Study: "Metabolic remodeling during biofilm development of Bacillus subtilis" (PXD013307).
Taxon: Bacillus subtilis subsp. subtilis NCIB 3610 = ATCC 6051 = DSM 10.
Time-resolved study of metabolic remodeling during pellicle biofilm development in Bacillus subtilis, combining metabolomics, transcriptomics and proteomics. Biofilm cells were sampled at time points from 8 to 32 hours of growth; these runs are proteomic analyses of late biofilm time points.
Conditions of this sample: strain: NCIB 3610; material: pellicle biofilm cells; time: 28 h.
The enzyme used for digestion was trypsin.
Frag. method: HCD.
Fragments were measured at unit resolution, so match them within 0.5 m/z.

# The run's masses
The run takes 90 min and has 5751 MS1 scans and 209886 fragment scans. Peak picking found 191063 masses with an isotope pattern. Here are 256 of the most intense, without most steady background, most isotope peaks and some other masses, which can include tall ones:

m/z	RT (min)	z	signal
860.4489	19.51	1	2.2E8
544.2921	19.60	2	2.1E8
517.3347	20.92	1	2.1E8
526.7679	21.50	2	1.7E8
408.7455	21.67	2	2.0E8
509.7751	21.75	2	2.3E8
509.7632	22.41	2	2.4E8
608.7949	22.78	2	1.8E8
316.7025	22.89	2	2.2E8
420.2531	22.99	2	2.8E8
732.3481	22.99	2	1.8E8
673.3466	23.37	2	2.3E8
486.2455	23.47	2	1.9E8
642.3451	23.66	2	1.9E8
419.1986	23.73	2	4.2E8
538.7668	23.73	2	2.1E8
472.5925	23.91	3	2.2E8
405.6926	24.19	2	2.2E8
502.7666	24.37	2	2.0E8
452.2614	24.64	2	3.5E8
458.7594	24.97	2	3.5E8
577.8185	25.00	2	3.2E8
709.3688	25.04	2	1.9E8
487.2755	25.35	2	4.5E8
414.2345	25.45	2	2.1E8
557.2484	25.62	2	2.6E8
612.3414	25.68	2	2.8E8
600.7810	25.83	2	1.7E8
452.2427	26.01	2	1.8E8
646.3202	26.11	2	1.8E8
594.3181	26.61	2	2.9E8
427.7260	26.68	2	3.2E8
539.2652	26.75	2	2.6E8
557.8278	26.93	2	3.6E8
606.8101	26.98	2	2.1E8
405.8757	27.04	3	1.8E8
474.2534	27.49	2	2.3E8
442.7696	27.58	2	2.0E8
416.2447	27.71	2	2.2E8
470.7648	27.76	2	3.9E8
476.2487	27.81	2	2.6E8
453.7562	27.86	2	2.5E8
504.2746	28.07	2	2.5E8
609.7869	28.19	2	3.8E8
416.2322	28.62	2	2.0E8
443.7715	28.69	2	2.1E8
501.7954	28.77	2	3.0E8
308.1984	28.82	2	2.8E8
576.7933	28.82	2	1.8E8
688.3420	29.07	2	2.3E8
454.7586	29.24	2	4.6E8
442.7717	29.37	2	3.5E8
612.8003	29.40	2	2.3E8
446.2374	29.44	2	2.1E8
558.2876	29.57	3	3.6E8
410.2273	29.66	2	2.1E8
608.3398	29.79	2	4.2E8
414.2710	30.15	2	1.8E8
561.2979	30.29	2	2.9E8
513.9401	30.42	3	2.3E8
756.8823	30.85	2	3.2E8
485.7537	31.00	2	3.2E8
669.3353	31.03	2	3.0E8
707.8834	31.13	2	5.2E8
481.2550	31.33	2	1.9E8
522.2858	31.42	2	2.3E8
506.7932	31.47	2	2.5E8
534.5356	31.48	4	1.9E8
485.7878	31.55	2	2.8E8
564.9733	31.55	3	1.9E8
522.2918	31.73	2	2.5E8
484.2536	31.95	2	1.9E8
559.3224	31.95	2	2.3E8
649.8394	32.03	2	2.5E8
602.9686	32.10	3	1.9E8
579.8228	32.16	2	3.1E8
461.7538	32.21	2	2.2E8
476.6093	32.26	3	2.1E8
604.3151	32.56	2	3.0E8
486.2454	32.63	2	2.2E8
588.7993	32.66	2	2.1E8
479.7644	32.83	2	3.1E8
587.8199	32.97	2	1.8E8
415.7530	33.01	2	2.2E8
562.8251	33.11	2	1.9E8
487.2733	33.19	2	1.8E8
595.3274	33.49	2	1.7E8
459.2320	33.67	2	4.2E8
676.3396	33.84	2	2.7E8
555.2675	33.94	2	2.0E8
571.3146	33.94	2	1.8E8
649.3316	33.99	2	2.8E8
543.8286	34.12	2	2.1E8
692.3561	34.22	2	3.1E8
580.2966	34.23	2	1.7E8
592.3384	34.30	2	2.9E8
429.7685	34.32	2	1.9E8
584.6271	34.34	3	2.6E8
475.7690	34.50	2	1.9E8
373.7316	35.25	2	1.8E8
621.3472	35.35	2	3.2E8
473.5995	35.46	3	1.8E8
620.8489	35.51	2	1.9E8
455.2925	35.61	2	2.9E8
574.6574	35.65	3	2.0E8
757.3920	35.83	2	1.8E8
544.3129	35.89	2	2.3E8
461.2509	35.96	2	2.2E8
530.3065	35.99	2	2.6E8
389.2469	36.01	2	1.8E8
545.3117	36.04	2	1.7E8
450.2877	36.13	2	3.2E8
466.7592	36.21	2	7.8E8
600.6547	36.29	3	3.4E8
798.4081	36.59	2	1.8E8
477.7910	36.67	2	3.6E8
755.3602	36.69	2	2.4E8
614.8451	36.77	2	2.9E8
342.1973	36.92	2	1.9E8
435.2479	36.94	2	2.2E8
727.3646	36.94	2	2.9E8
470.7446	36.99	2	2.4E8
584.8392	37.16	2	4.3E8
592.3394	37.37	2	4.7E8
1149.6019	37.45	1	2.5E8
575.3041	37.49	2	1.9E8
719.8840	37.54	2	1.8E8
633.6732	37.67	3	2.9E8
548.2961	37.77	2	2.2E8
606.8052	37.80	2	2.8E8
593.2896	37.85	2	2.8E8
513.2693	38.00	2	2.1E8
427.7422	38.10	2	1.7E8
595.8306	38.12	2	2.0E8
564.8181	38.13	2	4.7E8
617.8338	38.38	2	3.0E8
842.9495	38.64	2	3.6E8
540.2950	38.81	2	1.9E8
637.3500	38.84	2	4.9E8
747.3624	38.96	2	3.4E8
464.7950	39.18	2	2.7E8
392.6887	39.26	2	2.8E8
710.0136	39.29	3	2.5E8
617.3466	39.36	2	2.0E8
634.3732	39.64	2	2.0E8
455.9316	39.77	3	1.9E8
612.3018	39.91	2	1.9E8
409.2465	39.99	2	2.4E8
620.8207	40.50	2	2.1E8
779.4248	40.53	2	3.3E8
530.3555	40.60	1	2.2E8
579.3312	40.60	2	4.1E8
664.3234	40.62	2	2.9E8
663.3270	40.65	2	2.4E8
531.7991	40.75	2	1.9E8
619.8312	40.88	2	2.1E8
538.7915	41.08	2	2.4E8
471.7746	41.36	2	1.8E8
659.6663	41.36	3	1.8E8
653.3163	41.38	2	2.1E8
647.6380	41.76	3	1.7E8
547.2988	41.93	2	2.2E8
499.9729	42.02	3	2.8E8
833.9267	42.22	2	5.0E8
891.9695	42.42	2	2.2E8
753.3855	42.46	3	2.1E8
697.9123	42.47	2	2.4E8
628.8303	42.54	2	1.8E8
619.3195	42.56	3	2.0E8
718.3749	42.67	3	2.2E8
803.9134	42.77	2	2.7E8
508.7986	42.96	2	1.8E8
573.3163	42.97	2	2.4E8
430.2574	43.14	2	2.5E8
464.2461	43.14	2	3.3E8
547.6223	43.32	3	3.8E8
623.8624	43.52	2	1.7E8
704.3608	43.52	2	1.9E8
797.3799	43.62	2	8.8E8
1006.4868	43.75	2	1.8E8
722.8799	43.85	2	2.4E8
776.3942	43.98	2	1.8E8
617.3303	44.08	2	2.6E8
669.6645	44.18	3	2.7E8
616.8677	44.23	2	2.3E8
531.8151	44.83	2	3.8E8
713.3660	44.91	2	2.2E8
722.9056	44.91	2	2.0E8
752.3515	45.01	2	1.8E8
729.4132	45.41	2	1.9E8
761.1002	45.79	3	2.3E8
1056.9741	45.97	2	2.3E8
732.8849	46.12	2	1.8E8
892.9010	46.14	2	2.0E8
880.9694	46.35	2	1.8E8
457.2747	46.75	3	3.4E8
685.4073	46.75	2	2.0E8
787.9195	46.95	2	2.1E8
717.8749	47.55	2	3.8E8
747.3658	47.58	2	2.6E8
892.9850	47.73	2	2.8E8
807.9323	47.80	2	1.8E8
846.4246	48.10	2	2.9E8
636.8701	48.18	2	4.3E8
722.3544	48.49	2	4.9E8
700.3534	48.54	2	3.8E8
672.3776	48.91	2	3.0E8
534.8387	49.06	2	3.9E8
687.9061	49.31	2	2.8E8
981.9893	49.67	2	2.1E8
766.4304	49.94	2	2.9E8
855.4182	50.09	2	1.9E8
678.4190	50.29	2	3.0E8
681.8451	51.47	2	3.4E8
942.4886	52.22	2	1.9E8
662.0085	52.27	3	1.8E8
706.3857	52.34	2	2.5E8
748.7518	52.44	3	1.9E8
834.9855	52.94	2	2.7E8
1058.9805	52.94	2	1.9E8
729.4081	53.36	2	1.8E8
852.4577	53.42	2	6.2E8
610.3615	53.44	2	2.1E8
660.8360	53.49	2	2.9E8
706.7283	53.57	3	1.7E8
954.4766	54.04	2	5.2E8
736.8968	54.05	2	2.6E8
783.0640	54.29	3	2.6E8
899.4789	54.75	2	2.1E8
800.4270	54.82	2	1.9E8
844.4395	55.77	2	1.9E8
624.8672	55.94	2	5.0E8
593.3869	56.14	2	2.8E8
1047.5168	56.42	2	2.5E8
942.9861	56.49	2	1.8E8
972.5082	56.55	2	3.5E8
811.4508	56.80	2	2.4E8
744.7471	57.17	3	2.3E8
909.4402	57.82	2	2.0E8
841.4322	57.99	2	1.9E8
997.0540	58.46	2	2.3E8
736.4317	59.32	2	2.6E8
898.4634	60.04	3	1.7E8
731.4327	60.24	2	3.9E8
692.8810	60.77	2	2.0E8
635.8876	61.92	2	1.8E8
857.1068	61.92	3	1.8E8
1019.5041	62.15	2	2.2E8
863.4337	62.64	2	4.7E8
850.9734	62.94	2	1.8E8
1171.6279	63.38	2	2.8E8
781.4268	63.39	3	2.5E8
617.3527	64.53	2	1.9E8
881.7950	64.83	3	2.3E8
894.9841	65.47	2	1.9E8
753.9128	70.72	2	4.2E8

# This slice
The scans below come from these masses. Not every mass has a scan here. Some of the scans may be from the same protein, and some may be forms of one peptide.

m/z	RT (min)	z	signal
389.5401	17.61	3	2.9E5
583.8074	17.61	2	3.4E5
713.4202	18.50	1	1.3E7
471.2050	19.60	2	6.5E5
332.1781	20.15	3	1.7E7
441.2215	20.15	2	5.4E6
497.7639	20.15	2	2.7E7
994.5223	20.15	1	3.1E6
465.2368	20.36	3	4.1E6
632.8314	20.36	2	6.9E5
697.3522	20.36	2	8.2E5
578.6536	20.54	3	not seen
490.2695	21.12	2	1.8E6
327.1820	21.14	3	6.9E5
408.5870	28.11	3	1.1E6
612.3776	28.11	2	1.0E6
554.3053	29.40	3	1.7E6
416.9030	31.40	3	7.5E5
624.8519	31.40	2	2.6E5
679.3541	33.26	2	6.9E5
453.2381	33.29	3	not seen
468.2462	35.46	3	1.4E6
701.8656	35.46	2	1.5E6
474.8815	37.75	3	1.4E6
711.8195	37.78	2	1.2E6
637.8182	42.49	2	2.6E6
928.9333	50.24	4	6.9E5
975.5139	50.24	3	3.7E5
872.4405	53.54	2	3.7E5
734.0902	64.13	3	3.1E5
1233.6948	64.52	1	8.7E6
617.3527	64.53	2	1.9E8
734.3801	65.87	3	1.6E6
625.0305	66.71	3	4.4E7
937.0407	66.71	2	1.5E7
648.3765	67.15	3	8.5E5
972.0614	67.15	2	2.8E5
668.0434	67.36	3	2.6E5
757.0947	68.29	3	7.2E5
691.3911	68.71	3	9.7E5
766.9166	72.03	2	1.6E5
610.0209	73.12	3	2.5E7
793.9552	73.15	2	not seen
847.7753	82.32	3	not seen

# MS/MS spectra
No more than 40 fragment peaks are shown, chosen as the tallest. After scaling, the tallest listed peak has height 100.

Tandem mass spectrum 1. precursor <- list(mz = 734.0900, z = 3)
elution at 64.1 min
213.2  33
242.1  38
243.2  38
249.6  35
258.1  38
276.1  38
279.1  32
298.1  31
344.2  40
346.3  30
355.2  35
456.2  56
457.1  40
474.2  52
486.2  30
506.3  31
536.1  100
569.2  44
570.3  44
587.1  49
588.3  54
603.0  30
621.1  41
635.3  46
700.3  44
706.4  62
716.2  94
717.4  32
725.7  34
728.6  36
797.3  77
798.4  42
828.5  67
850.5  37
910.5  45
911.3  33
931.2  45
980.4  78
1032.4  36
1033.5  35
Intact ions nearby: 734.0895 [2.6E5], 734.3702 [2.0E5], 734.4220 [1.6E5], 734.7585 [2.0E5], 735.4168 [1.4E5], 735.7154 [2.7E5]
Best match: KIVLDDLIEEGFGALIK[+70.0419]EK
Certainty: good
From: (R,R)-butanediol dehydrogenase (bdhA, O34788)
Fragment matches:
b2 242.1
y2 276.1
y3 474.2
b5 569.2
y4 587.1
y5 700.3
b7 797.3
b7 M+1 798.4
y7 828.5
b8 910.5
b8 M+1 911.3
y17^2 980.4
y9 1032.4

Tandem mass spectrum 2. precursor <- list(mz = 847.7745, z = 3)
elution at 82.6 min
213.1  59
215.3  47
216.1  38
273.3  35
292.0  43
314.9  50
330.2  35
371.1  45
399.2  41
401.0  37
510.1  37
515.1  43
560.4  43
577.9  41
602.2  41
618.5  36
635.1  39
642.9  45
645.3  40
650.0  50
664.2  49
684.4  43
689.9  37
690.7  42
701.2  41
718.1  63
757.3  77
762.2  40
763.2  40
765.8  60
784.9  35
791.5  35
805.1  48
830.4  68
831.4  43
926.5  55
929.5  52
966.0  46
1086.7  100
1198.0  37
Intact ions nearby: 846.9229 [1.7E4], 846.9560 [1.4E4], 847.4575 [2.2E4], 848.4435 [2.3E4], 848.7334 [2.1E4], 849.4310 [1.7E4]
Best match: no peptide assigned

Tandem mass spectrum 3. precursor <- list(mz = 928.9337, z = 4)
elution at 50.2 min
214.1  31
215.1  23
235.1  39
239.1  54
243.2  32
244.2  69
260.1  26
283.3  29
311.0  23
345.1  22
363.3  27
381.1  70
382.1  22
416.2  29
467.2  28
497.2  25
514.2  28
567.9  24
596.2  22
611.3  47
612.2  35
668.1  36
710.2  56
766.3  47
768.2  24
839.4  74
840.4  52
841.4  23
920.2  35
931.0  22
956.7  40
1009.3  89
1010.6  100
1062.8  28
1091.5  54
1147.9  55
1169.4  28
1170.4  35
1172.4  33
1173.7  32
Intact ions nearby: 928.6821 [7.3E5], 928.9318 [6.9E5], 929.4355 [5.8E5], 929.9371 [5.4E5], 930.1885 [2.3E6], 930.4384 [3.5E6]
Best match: HTWQDITDDGYITNHNPDGLNMYGIEVMVHPK via the M+2 peak
Certainty: tentative
Could also be: HTWQDITDDGYITNHN[+0.9840]PDGLNMYGIEVMVHPK via the M+1 peak (speculative); HTWQDITDDGYITN[+0.9840]HNPDGLNMYGIEVMVHPK via the M+1 peak (speculative)
The 1 Da shift has two readings: isotope or deamidation.
From: Probable hydrolase YhcX (yhcX, P54608)
Fragment matches (top candidate):
b2 239.1
y2 244.2
y3 381.1
y3 M+1 382.1
y5 611.3
b5 668.1
y6 710.2
y7 839.4
b16^2 956.7
y9 1009.3
b18^2 1062.8
b20^2 1147.9
b10 1169.4
y10 1172.4

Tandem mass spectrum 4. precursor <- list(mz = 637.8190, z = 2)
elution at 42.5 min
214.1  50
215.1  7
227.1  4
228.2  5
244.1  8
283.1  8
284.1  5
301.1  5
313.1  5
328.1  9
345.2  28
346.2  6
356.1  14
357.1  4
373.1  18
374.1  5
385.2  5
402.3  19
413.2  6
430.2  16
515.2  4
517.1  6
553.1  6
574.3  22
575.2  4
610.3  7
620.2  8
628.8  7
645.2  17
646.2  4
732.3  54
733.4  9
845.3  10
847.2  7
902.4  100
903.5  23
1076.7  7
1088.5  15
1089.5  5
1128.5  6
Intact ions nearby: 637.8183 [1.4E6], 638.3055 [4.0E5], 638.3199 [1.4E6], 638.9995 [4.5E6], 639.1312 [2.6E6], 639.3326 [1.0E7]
Best match: WWGISAGDQVR
Certainty: firm
From: Probable hydrolase YhcX (yhcX, P54608)
Fragment matches:
a2 345.2
b2-NH3 356.1
b2-NH3 M+1 357.1
b2 373.1
b2 M+1 374.1
y3-NH3 385.2
y3 402.3
b3-NH3 413.2
b3 430.2
a4 515.2
y4 517.1
y5 574.3
y5 M+1 575.2
parent-H2O^2 628.8
y6 645.2
y6 M+1 646.2
y7 732.3
y7 M+1 733.4
y8 845.3
y9 902.4
y9 M+1 903.5
y10 1088.5
y10 M+1 1089.5

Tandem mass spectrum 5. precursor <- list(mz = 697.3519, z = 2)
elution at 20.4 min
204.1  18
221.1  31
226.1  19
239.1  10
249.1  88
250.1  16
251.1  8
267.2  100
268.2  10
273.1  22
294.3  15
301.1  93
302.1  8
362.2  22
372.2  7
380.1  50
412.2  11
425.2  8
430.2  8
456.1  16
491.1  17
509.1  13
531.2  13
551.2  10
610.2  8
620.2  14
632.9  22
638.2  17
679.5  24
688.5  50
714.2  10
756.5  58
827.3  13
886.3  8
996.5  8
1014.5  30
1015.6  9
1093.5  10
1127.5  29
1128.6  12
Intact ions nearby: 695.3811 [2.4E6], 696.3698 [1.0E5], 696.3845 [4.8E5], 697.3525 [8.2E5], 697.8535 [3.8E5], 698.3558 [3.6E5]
Best match: EHIEEPKTEPGK
Certainty: firm
From: (R,R)-butanediol dehydrogenase (bdhA, O34788)
Fragment matches:
y2 204.1
a2 239.1
b2-H2O 249.1
b2 267.2
y3 301.1
b3-H2O 362.2
b3 380.1
y4-H2O 412.2
y4 430.2
b4-H2O 491.1
b4 509.1
y5 531.2
a5 610.2
b5-H2O 620.2
y11^2 632.9
b5 638.2
parent-H2O^2 688.5
y7 756.5
y9-H2O 996.5
y9 1014.5
y9 M+1 1015.6
b9 1093.5
y10 1127.5
y10 M+1 1128.6

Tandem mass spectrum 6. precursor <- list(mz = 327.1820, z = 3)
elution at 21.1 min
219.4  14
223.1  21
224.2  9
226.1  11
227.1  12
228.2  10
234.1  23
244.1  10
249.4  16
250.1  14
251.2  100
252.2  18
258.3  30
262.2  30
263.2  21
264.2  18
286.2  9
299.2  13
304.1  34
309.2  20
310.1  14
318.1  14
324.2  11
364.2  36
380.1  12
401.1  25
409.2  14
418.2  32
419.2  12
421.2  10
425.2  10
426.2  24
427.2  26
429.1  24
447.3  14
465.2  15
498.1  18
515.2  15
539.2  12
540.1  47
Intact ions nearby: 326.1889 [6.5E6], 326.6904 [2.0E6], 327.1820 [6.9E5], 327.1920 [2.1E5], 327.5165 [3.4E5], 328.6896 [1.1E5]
Best match: LHITPNER
Certainty: firm
From: Probable hydrolase YhcX (yhcX, P54608)
Fragment matches:
a2 223.1
b2 251.2
y4^2 258.3
y2 304.1
b3 364.2
y3-NH3 401.1
y3 418.2
y3 M+1 419.2
b4 465.2
y4 515.2

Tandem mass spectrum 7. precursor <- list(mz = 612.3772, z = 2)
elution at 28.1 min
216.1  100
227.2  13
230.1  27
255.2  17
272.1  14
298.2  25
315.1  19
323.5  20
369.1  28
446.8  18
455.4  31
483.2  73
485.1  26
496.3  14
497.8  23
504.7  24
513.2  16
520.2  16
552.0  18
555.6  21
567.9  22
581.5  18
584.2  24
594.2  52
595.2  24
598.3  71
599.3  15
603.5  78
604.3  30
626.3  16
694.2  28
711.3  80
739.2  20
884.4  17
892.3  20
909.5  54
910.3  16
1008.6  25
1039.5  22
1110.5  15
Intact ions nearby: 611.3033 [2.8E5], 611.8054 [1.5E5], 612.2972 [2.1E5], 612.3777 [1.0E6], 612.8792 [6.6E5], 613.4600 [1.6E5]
Best match: SQVK[+70.0419]ILVRPN
Certainty: good
From: (R,R)-butanediol dehydrogenase (bdhA, O34788)
Fragment matches:
b2 216.1
y2 230.1
b3-NH3 298.2
b3 315.1
y3-NH3 369.1
y7^2 455.4
y4 485.1
b4-NH3 496.3
b8^2 497.8
y8^2 504.7
b4 513.2
y5 598.3
y5 M+1 599.3
parent-H2O^2 603.5
b5 626.3
y6 711.3
b6 739.2
y7 909.5
y7 M+1 910.3
y8 1008.6

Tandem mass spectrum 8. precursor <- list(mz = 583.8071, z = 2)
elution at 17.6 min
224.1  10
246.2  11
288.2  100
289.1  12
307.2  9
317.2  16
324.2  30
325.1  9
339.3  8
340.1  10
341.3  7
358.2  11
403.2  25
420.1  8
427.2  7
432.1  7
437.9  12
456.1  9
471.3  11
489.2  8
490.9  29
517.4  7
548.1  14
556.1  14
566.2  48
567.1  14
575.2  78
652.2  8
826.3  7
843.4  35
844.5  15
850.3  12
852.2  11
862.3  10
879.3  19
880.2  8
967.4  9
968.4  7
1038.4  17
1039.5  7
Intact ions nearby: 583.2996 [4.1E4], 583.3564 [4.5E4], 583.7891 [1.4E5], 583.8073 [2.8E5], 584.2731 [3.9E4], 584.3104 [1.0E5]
Best match: WHNQK[+70.0419]DIR
Certainty: good
From: (R,R)-butanediol dehydrogenase (bdhA, O34788)
Fragment matches:
y2 288.2
b2 324.2
y3 403.2
b3-H2O 420.1
y7^2 490.9
b4-H2O 548.1
b4 566.2
b4 M+1 567.1
parent-H2O^2 575.2
y6-NH3 826.3
y6 843.4
y6 M+1 844.5
b6-NH3 862.3
b6 879.3
b6 M+1 880.2

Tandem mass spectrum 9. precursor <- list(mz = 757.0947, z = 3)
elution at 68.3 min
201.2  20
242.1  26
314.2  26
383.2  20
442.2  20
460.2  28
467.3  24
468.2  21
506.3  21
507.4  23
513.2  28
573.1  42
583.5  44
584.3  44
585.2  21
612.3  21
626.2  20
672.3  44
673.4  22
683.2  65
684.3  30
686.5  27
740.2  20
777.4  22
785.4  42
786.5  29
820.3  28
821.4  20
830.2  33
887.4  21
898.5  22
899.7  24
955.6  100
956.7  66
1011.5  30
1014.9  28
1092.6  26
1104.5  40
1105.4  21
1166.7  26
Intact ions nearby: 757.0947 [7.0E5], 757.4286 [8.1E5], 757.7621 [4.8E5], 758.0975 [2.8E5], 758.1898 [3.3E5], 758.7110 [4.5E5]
Best match: AGDK[+70.0419]AAVFGC[+57.0215]GPIGLLVIEALK
Certainty: speculative
From: (R,R)-butanediol dehydrogenase (bdhA, O34788), if the peptide is right
Fragment matches:
y2-H2O 242.1
y3-NH3 314.2
b4 442.2
y4 460.2
b5 513.2
y5 573.1
y11^2 583.5
b6 584.3
b6 M+1 585.2
y12^2 612.3
y6 672.3
y6 M+1 673.4
b7 683.2
b7 M+1 684.3
b14^2 686.5
y7 785.4
b8 830.2
b9 887.4
y8 898.5
y9 955.6
y9 M+1 956.7
b11 1104.5
b11 M+1 1105.4

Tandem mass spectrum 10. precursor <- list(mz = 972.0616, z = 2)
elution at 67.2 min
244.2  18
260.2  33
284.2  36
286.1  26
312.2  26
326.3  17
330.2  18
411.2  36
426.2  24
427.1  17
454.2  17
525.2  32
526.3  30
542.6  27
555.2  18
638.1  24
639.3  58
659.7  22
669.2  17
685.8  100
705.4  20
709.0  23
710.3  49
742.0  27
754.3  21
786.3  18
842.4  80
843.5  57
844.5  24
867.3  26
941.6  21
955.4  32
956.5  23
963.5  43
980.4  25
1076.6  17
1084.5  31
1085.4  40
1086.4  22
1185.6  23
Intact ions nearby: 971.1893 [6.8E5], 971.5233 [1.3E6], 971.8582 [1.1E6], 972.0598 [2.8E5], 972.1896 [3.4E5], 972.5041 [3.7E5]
Best match: K[+70.0419]IVLDDLIEEGFGALIK
Certainty: good
From: (R,R)-butanediol dehydrogenase (bdhA, O34788)
Fragment matches:
y2 260.2
a2 284.2
b2 312.2
b3 411.2
y4-H2O 426.2
b5 639.3
y7 705.4
y13^2 710.3
b6 754.3
b15^2 842.4
y9 963.5
b8 980.4
y10 1076.6

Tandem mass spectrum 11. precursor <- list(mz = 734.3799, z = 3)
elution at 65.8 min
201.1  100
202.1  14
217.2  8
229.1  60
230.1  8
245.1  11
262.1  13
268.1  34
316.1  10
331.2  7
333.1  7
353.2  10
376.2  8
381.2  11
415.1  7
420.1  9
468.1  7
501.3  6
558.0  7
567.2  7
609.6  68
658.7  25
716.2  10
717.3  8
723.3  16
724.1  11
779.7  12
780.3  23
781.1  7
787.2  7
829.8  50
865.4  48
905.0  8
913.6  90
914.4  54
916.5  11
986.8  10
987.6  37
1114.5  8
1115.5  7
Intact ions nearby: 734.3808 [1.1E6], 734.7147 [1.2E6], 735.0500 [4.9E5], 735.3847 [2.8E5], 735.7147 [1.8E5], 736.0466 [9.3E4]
Best match: none found

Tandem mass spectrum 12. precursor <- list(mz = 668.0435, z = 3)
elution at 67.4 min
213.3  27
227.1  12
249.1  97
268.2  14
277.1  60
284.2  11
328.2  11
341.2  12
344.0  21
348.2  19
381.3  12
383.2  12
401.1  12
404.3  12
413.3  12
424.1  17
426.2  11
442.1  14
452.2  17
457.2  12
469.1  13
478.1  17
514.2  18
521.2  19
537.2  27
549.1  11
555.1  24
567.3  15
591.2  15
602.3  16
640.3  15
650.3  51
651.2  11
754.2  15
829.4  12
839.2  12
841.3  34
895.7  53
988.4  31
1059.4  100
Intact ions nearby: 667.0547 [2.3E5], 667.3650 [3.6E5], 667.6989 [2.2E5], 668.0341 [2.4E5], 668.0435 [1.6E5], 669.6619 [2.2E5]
Best match: IVLDDLIEEGFGALIKEK
Certainty: tentative
From: (R,R)-butanediol dehydrogenase (bdhA, O34788), if the peptide is right
Fragment matches:
b2 213.3
y3 404.3
b9^2 or y14^3 521.2
y15^2 839.2
y16^2 895.7

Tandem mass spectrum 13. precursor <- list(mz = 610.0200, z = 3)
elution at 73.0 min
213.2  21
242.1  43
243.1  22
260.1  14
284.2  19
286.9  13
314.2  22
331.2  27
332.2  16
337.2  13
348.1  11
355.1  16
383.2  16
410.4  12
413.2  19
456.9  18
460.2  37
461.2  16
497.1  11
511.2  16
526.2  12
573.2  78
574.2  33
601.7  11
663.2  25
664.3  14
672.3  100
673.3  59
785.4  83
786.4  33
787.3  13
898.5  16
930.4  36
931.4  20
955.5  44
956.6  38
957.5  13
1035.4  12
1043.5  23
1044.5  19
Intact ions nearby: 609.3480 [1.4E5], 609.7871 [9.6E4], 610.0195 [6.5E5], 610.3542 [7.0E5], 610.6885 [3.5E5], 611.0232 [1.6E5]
Best match: AAVFGC[+57.0215]GPIGLLVIEALK
Certainty: firm
From: (R,R)-butanediol dehydrogenase (bdhA, O34788)
Fragment matches:
b3 242.1
y2 260.1
y3-NH3 314.2
y3 331.2
b10-H2O^2 456.9
y4 460.2
y4 M+1 461.2
y5 573.2
y5 M+1 574.2
b7 663.2
b7 M+1 664.3
y6 672.3
y7 785.4
y7 M+1 786.4
y8 898.5
b10 930.4
b10 M+1 931.4
y9 955.5
b11 1043.5

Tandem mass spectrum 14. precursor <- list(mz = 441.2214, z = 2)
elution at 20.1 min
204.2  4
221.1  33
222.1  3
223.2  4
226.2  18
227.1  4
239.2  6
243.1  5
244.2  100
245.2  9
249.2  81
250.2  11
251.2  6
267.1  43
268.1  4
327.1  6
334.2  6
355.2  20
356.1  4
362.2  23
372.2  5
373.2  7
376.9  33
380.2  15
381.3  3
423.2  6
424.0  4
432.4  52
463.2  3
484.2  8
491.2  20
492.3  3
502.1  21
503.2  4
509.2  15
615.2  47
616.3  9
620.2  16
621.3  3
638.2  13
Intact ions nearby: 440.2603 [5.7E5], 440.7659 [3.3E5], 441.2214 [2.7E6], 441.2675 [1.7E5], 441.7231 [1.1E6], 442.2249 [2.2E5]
Against scan 5, the neutral mass is about 512.26 Da lighter. Recurring here: that scan's b2, b3, b4 and b5. Shifted by that mass, divided by the ion's charge: scan 5's y7 to 244.2 (y2 here), y9 to 502.1 (y4 here), y10 to 615.2 (y5 here), y11^2 to 376.9 (y6^2 here).
Best match: EHIEEPK
Certainty: firm
From: (R,R)-butanediol dehydrogenase (bdhA, O34788)
Fragment matches:
y2-H2O 226.2
a2 239.2
y2 244.2
b2-H2O 249.2
b2 267.1
y3-H2O 355.2
b3-H2O 362.2
y3 373.2
y6^2 376.9
b3 380.2
b3 M+1 381.3
parent-H2O^2 432.4
y4-H2O 484.2
b4-H2O 491.2
b4-H2O M+1 492.3
y4 502.1
y4 M+1 503.2
b4 509.2
y5 615.2
y5 M+1 616.3
b5-H2O 620.2
b5-H2O M+1 621.3
b5 638.2

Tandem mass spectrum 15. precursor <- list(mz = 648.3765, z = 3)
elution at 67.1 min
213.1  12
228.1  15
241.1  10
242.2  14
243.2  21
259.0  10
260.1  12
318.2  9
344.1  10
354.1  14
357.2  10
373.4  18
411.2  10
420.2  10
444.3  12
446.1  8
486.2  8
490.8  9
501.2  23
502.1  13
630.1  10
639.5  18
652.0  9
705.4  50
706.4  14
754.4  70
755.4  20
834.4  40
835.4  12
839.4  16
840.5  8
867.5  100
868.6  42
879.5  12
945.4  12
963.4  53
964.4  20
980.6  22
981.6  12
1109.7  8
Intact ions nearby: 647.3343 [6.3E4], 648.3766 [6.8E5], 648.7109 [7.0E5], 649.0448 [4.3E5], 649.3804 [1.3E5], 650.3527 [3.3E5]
The same neutral mass as scan 10, at another charge and at about the same time. Shared peaks include scan 10's b3, b6, b8, y2, y7 and y9.
Best match: K[+70.0419]IVLDDLIEEGFGALIK
Certainty: fair
From: (R,R)-butanediol dehydrogenase (bdhA, O34788), if the peptide is right
Fragment matches:
y2-NH3 243.2
y2 260.1
y3 373.4
b3 411.2
y4 444.3
b8^2 490.8
y5 501.2
b11-H2O^2 or b5 639.5
y7 705.4
y7 M+1 706.4
b6 754.4
b6 M+1 755.4
y8 834.4
y8 M+1 835.4
b7 867.5
b7 M+1 868.6
y9 963.4
y9 M+1 964.4
b8 980.6
b8 M+1 981.6
b9 1109.7

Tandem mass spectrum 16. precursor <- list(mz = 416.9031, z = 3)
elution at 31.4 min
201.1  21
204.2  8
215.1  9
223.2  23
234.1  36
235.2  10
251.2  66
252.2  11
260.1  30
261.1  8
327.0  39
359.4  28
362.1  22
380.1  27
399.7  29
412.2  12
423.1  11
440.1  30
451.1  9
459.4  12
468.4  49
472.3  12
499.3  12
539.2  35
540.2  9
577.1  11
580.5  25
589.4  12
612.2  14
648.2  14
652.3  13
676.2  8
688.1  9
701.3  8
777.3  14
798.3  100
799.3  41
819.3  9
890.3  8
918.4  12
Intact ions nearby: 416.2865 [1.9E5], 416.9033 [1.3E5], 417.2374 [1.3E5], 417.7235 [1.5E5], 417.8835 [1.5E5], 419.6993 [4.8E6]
Best match: AEIHPNDIVIK
Certainty: firm
From: (R,R)-butanediol dehydrogenase (bdhA, O34788)
Fragment matches:
b2 201.1
y2 260.1
b7-H2O^2 380.1
y7^2 399.7
b4 451.1
y8^2 468.4
y4 472.3
y10^2 589.4
y6 701.3
b7 777.3
y7 798.3
y7 M+1 799.3
b8 890.3
y8-NH3 918.4

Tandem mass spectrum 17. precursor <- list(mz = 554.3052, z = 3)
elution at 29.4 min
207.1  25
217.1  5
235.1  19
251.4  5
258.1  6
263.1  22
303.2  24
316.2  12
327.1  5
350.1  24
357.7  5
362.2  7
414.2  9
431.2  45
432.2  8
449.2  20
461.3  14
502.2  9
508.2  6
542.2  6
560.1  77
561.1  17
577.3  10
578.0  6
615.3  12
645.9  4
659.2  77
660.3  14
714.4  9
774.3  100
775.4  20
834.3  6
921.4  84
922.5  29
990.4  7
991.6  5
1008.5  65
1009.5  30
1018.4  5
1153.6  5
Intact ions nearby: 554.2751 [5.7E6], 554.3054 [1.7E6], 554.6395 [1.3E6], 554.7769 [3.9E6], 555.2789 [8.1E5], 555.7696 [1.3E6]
Best match: GAEIHPNDIVIK[+70.0419]ER
Certainty: speculative
From: (R,R)-butanediol dehydrogenase (bdhA, O34788), if the peptide is right
Fragment matches:
b3 258.1
b6^2 303.2
y5^2 357.7
y6^2 414.2
y10^3 431.2
y3 502.2
b5 508.2
y9^2 or a6 577.3
y4 615.3
y10^2 645.9
y5 714.4
b8 834.3
y9 1153.6

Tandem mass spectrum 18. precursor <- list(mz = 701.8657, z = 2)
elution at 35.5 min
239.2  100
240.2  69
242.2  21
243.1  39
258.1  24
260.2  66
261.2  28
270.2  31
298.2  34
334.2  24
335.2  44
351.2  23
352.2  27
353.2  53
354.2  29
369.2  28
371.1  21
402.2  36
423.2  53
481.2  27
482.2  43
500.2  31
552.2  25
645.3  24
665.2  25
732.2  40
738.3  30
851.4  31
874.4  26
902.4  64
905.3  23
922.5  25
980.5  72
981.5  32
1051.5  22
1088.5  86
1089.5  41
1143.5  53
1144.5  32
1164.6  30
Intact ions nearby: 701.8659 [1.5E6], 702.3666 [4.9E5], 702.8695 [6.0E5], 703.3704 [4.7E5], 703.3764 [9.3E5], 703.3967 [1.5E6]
Against scan 4, this peptide measures about 128.09 Da heavier. Recurring here: scan 4's y3, y6, y7, y9 and y10.
Best match: KWWGISAGDQVR
Certainty: firm
From: Probable hydrolase YhcX (yhcX, P54608)
Fragment matches:
b2-NH3 298.2
y3 402.2
y8^2 423.2
y6 645.3
y7 732.2
y9 902.4
y10 1088.5
y10 M+1 1089.5

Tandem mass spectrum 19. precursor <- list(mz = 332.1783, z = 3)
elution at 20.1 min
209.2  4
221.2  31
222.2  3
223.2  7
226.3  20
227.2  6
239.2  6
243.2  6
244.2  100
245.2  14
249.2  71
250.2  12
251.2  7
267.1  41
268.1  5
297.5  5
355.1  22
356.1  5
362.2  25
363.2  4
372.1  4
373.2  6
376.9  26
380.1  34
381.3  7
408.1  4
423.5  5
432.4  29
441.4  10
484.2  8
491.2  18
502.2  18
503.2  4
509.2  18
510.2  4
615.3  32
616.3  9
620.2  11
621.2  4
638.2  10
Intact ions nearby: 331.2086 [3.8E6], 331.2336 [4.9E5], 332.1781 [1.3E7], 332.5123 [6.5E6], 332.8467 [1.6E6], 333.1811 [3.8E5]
Relative to scan 14, this peptide measures about 113.08 Da heavier. The two peak together, so the shorter may have broken off the longer in the ion source. The peaks in common include scan 14's y2, y3, y4, y5 and y6^2. Shifted by that mass: scan 14's b2 to 380.1 (b3 here).
Best match: IEHIEEPK
Certainty: firm
From: (R,R)-butanediol dehydrogenase (bdhA, O34788)
Fragment matches:
b2 243.2
y2 244.2
y3-H2O 355.1
b3-H2O 362.2
b3-H2O M+1 363.2
y3 373.2
y6^2 376.9
b3 380.1
b3 M+1 381.3
y7-H2O^2 432.4
y7^2 441.4
y4-H2O 484.2
y4 502.2
y4 M+1 503.2
y5 615.3
y5 M+1 616.3

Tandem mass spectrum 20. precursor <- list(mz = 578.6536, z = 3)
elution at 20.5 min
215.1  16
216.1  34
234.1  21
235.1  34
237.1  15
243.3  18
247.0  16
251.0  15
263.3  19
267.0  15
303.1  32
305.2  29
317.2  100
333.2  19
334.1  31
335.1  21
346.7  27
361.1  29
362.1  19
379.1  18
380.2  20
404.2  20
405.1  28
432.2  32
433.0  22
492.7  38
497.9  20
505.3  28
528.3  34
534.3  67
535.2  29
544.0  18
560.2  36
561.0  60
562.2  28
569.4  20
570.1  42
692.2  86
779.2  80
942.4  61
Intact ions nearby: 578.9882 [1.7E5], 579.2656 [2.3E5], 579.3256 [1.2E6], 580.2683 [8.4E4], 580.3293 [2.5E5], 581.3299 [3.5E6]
Best match: IEHIEEPKTEPGKVK
Certainty: good
From: (R,R)-butanediol dehydrogenase (bdhA, O34788)
Fragment matches:
a2 215.1
b2 243.3
b4^2 247.0
b3 380.2
y9^2 492.7
y5 528.3

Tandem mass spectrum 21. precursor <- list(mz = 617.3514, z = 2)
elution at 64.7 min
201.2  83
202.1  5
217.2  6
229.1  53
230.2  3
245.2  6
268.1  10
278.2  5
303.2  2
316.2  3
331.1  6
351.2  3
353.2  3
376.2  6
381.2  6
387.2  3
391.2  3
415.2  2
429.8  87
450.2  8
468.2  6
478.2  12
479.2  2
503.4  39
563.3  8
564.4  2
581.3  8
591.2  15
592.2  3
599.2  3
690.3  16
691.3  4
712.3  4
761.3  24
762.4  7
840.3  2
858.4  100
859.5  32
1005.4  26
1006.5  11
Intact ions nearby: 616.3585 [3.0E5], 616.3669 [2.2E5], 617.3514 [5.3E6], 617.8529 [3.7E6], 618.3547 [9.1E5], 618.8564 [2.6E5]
Best match: DIFPAVLSLMK
Certainty: firm
From: (R,R)-butanediol dehydrogenase (bdhA, O34788)
Fragment matches:
a2 201.2
b2 229.1
y2 278.2
b3 376.2
y7^2 381.2
y3 391.2
y8^2 429.8
y4 478.2
y4 M+1 479.2
y9^2 503.4
y5 591.2
y5 M+1 592.2
y6 690.3
y6 M+1 691.3
y7 761.3
y7 M+1 762.4
y8-H2O 840.3
y8 858.4
y8 M+1 859.5
y9 1005.4
y9 M+1 1006.5

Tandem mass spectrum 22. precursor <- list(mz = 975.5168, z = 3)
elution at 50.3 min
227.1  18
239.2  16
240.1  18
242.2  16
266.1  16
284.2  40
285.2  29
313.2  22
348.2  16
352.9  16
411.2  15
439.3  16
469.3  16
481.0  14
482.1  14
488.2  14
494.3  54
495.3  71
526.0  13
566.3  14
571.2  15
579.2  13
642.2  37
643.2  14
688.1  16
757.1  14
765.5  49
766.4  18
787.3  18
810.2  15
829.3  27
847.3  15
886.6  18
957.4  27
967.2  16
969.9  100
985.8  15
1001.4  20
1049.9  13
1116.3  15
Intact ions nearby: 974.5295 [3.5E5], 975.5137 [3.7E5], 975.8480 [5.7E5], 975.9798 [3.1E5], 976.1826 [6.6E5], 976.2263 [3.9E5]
Best match: QQKAEELGAIIVDPSKTDDVVAEIAER
Certainty: good
From: (R,R)-butanediol dehydrogenase (bdhA, O34788)
Fragment matches:
b2-NH3 240.1
y4 488.2
b18^3 642.2
y6 688.1
y14^2 765.5
y7 787.3
y8 886.6
y18^2 985.8
y9 1001.4
y20^2 1049.9
y10 1116.3

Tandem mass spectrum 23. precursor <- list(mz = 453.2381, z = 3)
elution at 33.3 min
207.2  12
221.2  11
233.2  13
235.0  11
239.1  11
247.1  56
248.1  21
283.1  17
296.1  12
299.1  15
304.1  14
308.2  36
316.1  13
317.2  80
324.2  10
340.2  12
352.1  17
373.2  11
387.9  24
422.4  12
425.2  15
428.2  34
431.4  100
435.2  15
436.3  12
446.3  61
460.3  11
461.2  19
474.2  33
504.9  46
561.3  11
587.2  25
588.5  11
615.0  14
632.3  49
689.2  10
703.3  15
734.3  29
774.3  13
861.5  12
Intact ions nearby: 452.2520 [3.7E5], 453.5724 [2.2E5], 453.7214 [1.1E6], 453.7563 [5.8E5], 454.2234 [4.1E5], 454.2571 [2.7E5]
Best match: EGYFSADKLVTK
Certainty: firm
From: (R,R)-butanediol dehydrogenase (bdhA, O34788)
Fragment matches:
y6^2 352.1
y7^2 387.9
y8^2 431.4
y4 460.3
y9^2 504.9
y11^2 615.0
y6 703.3
y7 774.3
y8 861.5

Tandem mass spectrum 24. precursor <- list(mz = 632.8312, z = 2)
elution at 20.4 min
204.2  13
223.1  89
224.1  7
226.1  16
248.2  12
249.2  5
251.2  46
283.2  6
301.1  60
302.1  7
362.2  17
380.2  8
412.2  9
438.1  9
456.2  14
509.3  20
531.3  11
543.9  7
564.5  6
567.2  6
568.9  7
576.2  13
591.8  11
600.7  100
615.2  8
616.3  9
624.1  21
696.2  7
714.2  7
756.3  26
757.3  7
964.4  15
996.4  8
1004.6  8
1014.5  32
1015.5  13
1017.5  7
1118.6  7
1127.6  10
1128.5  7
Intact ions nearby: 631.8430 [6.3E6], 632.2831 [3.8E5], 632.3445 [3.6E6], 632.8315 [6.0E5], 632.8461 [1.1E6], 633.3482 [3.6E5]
Against scan 5, the neutral mass is about 129.04 Da lighter. The two peak together, so the shorter may have broken off the longer in the ion source. The peaks in common include that scan's y2, y3, y5, y7, y9 and y10. Moved by the same mass: that scan's b3 to 251.2 (b2 here), b4 to 380.2 (b3 here), b5 to 509.3 (b4 here), b9 to 964.4 (b8 here).
Best match: HIEEPKTEPGK
Certainty: firm
From: (R,R)-butanediol dehydrogenase (bdhA, O34788)
Fragment matches:
y2 204.2
a2 223.1
b2 251.2
y3-H2O 283.2
y3 301.1
b3-H2O 362.2
b3 380.2
y4-H2O 412.2
b4 509.3
y5 531.3
y10^2 564.5
parent-H2O^2 624.1
y7 756.3
y7 M+1 757.3
b8 964.4
y9-H2O 996.4
y9 1014.5
y9 M+1 1015.5
b10 1118.6
y10 1127.6
y10 M+1 1128.5

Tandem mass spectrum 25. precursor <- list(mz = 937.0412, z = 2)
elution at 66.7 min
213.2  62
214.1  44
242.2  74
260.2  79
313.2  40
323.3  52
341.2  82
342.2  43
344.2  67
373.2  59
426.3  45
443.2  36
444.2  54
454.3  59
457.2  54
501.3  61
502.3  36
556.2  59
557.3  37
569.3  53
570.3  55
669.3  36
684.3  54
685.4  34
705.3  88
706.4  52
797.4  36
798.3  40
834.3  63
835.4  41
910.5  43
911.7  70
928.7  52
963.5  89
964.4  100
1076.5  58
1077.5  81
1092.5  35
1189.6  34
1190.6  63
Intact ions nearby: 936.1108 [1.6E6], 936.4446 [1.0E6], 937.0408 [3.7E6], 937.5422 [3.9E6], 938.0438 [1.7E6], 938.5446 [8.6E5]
Compared with scan 10, the neutral mass is about 70.04 Da lighter. Recurring here: scan 10's y2, y7, y9 and y10. Moved by the same mass: scan 10's b2 to 242.2, b3 to 341.2, b5 to 569.3, b6 to 684.3, b8 to 910.5.
Best match: KIVLDDLIEEGFGALIK
Certainty: firm
From: (R,R)-butanediol dehydrogenase (bdhA, O34788)
Fragment matches:
b2 242.2
y2 260.2
a3 313.2
b3 341.2
y3 373.2
y4-H2O or a4 426.3
y4 444.2
b4 454.3
y5 501.3
b5 569.3
b6 684.3
y7 705.3
y7 M+1 706.4
b7 797.4
y8 834.3
y8 M+1 835.4
b8 910.5
y9 963.5
y10 1076.5
y11 1189.6

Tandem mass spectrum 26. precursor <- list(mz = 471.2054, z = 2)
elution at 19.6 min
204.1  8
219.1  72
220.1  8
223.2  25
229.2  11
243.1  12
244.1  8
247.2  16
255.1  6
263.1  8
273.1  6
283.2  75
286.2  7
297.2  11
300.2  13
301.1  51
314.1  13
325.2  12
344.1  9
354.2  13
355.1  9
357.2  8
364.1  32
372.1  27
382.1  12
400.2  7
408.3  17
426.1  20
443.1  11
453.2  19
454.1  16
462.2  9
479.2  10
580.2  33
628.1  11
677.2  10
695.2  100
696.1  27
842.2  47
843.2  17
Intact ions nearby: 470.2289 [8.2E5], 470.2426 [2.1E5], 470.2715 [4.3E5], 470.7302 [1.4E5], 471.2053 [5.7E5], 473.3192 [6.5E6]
Best match: VFDTDC[+57.0215]GK
Certainty: firm
From: Probable hydrolase YhcX (yhcX, P54608)
Fragment matches:
y2 204.1
a2 219.1
b2-H2O 229.2
b2 247.2
b3-H2O 344.1
y3 364.1
parent-H2O^2 462.2
y4 479.2
y5 580.2
y6-H2O 677.2
y6 695.2
y6 M+1 696.1
y7 842.2
y7 M+1 843.2

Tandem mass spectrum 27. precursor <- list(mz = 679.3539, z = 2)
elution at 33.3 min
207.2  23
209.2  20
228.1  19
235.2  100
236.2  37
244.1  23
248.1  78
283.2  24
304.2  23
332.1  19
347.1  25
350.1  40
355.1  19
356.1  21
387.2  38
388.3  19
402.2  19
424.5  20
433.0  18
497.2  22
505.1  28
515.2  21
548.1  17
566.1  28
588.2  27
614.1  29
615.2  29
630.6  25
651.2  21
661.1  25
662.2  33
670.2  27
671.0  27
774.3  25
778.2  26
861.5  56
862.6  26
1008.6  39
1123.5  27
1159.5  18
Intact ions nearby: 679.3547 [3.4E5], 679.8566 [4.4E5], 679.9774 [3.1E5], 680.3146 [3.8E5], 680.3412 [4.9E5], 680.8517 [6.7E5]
Best match: EGYFSADKLVTK
Certainty: firm
From: (R,R)-butanediol dehydrogenase (bdhA, O34788)
Fragment matches:
y2 248.1
b3-H2O 332.1
y3 347.1
b3 350.1
b4 497.2
b5-H2O 566.1
y5 588.2
parent-H2O^2 670.2
y7 774.3
y8 861.5
y8 M+1 862.6
y9 1008.6

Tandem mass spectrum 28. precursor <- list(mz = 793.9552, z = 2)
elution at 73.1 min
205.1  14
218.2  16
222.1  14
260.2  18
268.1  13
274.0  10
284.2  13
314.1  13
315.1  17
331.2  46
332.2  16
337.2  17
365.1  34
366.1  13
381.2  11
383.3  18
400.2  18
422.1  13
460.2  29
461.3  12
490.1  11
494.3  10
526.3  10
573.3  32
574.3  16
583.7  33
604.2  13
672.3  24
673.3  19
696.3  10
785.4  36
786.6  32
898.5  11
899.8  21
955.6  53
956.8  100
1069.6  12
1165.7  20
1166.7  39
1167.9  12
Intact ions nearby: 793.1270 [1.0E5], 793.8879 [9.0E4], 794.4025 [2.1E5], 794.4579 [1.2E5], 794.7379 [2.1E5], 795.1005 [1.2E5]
Compared with scan 13, this peptide measures about 241.14 Da lighter. The peaks in common include scan 13's y2, y3, y4, y5, y8 and y9. Moved by the same mass: that scan's b7 to 422.1 (b4 here).
Best match: FGC[+57.0215]GPIGLLVIEALK
Certainty: firm
From: (R,R)-butanediol dehydrogenase (bdhA, O34788)
Fragment matches:
b2 205.1
y2 260.2
y3-NH3 314.1
y3 331.2
a3 337.2
b3 365.1
b4 422.1
y4 460.2
y4 M+1 461.3
y5 573.3
y5 M+1 574.3
y11^2 583.7
a6 604.2
y6 or b7-NH3 672.3
y8 898.5
y9 955.6
y11 1165.7

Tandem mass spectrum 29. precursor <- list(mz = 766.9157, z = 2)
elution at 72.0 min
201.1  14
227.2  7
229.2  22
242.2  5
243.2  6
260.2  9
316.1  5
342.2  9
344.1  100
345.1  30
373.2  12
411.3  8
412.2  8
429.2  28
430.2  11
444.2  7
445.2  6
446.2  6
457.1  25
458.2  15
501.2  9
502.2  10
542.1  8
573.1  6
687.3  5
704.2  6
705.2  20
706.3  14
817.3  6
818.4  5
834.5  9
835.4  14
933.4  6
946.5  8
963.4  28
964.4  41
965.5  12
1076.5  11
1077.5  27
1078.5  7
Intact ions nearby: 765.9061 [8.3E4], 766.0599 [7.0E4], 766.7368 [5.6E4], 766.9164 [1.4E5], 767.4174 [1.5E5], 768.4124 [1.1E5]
Relative to scan 25, the neutral mass is about 340.25 Da lighter. Shared peaks include scan 25's y2, y3, y4, y5, y8, y9 and y10. Shifted by that mass: scan 25's b5 to 229.2 (b2 here), b6 to 344.1 (b3 here), b7 to 457.1 (b4 here).
Best match: LDDLIEEGFGALIK
Certainty: firm
From: (R,R)-butanediol dehydrogenase (bdhA, O34788)
Fragment matches:
a2 201.1
b2 229.2
y2-H2O 242.2
y2-NH3 243.2
y2 260.2
a3 316.1
b3 344.1
y3 373.2
a4 429.2
y4 444.2
b4 457.1
y5 501.2
a5 542.1
y7-H2O 687.3
y8 834.5
y9-NH3 946.5
y9 963.4
y10 1076.5

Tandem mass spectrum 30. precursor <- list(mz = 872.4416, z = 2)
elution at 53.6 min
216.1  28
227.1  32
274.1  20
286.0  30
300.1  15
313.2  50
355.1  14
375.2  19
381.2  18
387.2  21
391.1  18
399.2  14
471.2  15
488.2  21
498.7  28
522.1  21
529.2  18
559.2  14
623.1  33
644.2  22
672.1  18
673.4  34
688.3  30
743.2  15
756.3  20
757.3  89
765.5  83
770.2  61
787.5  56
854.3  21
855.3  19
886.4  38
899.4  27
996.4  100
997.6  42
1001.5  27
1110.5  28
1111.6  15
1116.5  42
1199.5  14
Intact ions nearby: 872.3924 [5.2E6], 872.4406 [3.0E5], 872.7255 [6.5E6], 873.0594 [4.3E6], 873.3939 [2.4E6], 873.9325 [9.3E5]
Against scan 22, this peptide measures about 1180.66 Da lighter. Shared peaks include scan 22's y4, y6, y7, y8, y9, y10 and y14^2.
Best match: VDPSKTDDVVAEIAER
Certainty: firm
From: (R,R)-butanediol dehydrogenase (bdhA, O34788)
Fragment matches:
y2-H2O 286.0
y3 375.2
b4-H2O 381.2
b4 399.2
y4-NH3 471.2
y4 488.2
y12^2 673.4
y6 688.3
b7 743.2
y14^2 765.5
y7 787.5
y8 886.4
y9 1001.5
b11-NH3 1110.5
b11-NH3 M+1 1111.6
y10 1116.5
y11-H2O 1199.5

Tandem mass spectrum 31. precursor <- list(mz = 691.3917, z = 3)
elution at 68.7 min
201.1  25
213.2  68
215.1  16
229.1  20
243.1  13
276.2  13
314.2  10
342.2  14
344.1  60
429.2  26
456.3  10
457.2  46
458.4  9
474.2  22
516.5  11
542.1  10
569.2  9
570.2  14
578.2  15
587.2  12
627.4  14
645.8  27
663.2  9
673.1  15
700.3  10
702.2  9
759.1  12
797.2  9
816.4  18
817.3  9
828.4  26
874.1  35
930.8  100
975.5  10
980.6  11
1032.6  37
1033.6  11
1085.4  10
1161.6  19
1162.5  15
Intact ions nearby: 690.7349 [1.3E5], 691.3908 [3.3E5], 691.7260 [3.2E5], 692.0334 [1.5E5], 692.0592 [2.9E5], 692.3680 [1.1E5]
Best match: IVLDDLIEEGFGALIK[+70.0419]EK
Certainty: speculative
From: (R,R)-butanediol dehydrogenase (bdhA, O34788), if the peptide is right
Fragment matches:
b2 213.2
y2 276.2
y3-H2O or b8^2 456.3
y3-NH3 457.2
y3-NH3 M+1 458.4
y3 474.2
y4-NH3 570.2
y4 587.2
y11^2 645.8
y5 700.3
y12^2 702.2
y13^2 759.1
y14^2 816.4
y7 828.4
y15^2 874.1
y16^2 930.8
y8 975.5
y9 1032.6
y9 M+1 1033.6
y10 1161.6
y10 M+1 1162.5

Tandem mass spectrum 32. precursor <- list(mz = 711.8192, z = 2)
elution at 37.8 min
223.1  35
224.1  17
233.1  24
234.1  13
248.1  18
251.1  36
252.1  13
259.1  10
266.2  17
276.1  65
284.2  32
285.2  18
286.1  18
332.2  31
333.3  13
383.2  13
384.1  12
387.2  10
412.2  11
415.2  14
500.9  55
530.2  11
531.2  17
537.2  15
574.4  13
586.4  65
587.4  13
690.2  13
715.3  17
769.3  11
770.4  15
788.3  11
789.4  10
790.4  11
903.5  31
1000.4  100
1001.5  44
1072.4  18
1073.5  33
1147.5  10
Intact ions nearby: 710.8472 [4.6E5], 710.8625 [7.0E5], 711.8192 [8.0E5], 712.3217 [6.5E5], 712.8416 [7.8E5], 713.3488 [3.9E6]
Best match: DC[+57.0215]FPGMEPWKR
Certainty: firm
From: Probable hydrolase YhcX (yhcX, P54608)
Fragment matches:
a2 248.1
b2-NH3 259.1
b2 276.1
y2-NH3 286.1
y8^2 500.9
y9^2 574.4
y4 586.4
y4 M+1 587.4
b6-H2O 690.2
y7 903.5
y8 1000.4
y8 M+1 1001.5
y9 1147.5

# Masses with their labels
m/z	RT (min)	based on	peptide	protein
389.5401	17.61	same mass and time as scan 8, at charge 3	WHNQK[+70.0419]DIR	bdhA
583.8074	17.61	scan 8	WHNQK[+70.0419]DIR	bdhA
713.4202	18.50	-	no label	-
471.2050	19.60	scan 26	VFDTDC[+57.0215]GK	yhcX
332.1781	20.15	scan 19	IEHIEEPK	bdhA
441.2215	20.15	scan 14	EHIEEPK	bdhA
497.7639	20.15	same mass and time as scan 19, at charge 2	IEHIEEPK	bdhA
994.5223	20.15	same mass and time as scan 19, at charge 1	IEHIEEPK	bdhA
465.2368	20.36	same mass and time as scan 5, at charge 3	EHIEEPKTEPGK	bdhA
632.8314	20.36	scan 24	HIEEPKTEPGK	bdhA
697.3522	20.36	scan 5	EHIEEPKTEPGK	bdhA
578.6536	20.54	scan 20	IEHIEEPKTEPGKVK	bdhA
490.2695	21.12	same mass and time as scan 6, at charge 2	LHITPNER	yhcX
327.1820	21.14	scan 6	LHITPNER	yhcX
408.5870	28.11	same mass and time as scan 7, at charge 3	SQVK[+70.0419]ILVRPN	bdhA
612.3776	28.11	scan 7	SQVK[+70.0419]ILVRPN	bdhA
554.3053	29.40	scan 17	GAEIHPNDIVIK[+70.0419]ER (only a guess)	bdhA, if the peptide is right
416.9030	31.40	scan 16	AEIHPNDIVIK	bdhA
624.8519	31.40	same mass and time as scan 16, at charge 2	AEIHPNDIVIK	bdhA
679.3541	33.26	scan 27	EGYFSADKLVTK	bdhA
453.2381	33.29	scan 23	EGYFSADKLVTK	bdhA
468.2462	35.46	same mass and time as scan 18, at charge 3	KWWGISAGDQVR	yhcX
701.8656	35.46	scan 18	KWWGISAGDQVR	yhcX
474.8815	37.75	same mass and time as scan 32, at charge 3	DC[+57.0215]FPGMEPWKR	yhcX
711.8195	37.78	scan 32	DC[+57.0215]FPGMEPWKR	yhcX
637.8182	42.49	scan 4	WWGISAGDQVR	yhcX
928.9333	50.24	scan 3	HTWQDITDDGYITNHNPDGLNMYGIEVMVHPK via the M+2 peak (uncertain)	yhcX
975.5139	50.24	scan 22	QQKAEELGAIIVDPSKTDDVVAEIAER	bdhA
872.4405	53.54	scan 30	VDPSKTDDVVAEIAER	bdhA
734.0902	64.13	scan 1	KIVLDDLIEEGFGALIK[+70.0419]EK	bdhA
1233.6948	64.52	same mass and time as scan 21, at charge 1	DIFPAVLSLMK	bdhA
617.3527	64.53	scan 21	DIFPAVLSLMK	bdhA
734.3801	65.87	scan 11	no label	-
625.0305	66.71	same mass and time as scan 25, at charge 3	KIVLDDLIEEGFGALIK	bdhA
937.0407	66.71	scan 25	KIVLDDLIEEGFGALIK	bdhA
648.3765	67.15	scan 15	K[+70.0419]IVLDDLIEEGFGALIK (uncertain)	bdhA, if the peptide is right
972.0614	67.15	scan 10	K[+70.0419]IVLDDLIEEGFGALIK	bdhA
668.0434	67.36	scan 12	IVLDDLIEEGFGALIKEK (uncertain)	bdhA, if the peptide is right
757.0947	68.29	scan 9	AGDK[+70.0419]AAVFGC[+57.0215]GPIGLLVIEALK (only a guess)	bdhA, if the peptide is right
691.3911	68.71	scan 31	IVLDDLIEEGFGALIK[+70.0419]EK (only a guess)	bdhA, if the peptide is right
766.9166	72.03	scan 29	LDDLIEEGFGALIK	bdhA
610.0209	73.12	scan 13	AAVFGC[+57.0215]GPIGLLVIEALK	bdhA
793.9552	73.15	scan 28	FGC[+57.0215]GPIGLLVIEALK	bdhA
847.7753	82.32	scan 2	no label	-

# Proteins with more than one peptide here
- Scans 1, 5, 7, 8, 10, 13, 14, 16, 19, 20, 21, 22, 23, 24, 25, 27, 28, 29 and 30: 17 peptides of (R,R)-butanediol dehydrogenase (bdhA, O34788). These scans cover residues 6-28, 172-189, 206-232, 273-283 and 295-346 of its 346 residues. Scans 9, 12, 15, 17 and 31 may belong here too.
- Scans 3, 4, 6, 18, 26 and 32: 6 peptides of Probable hydrolase YhcX (yhcX, P54608). These scans cover residues 33-43, 84-115 and 346-373 of its 513 residues.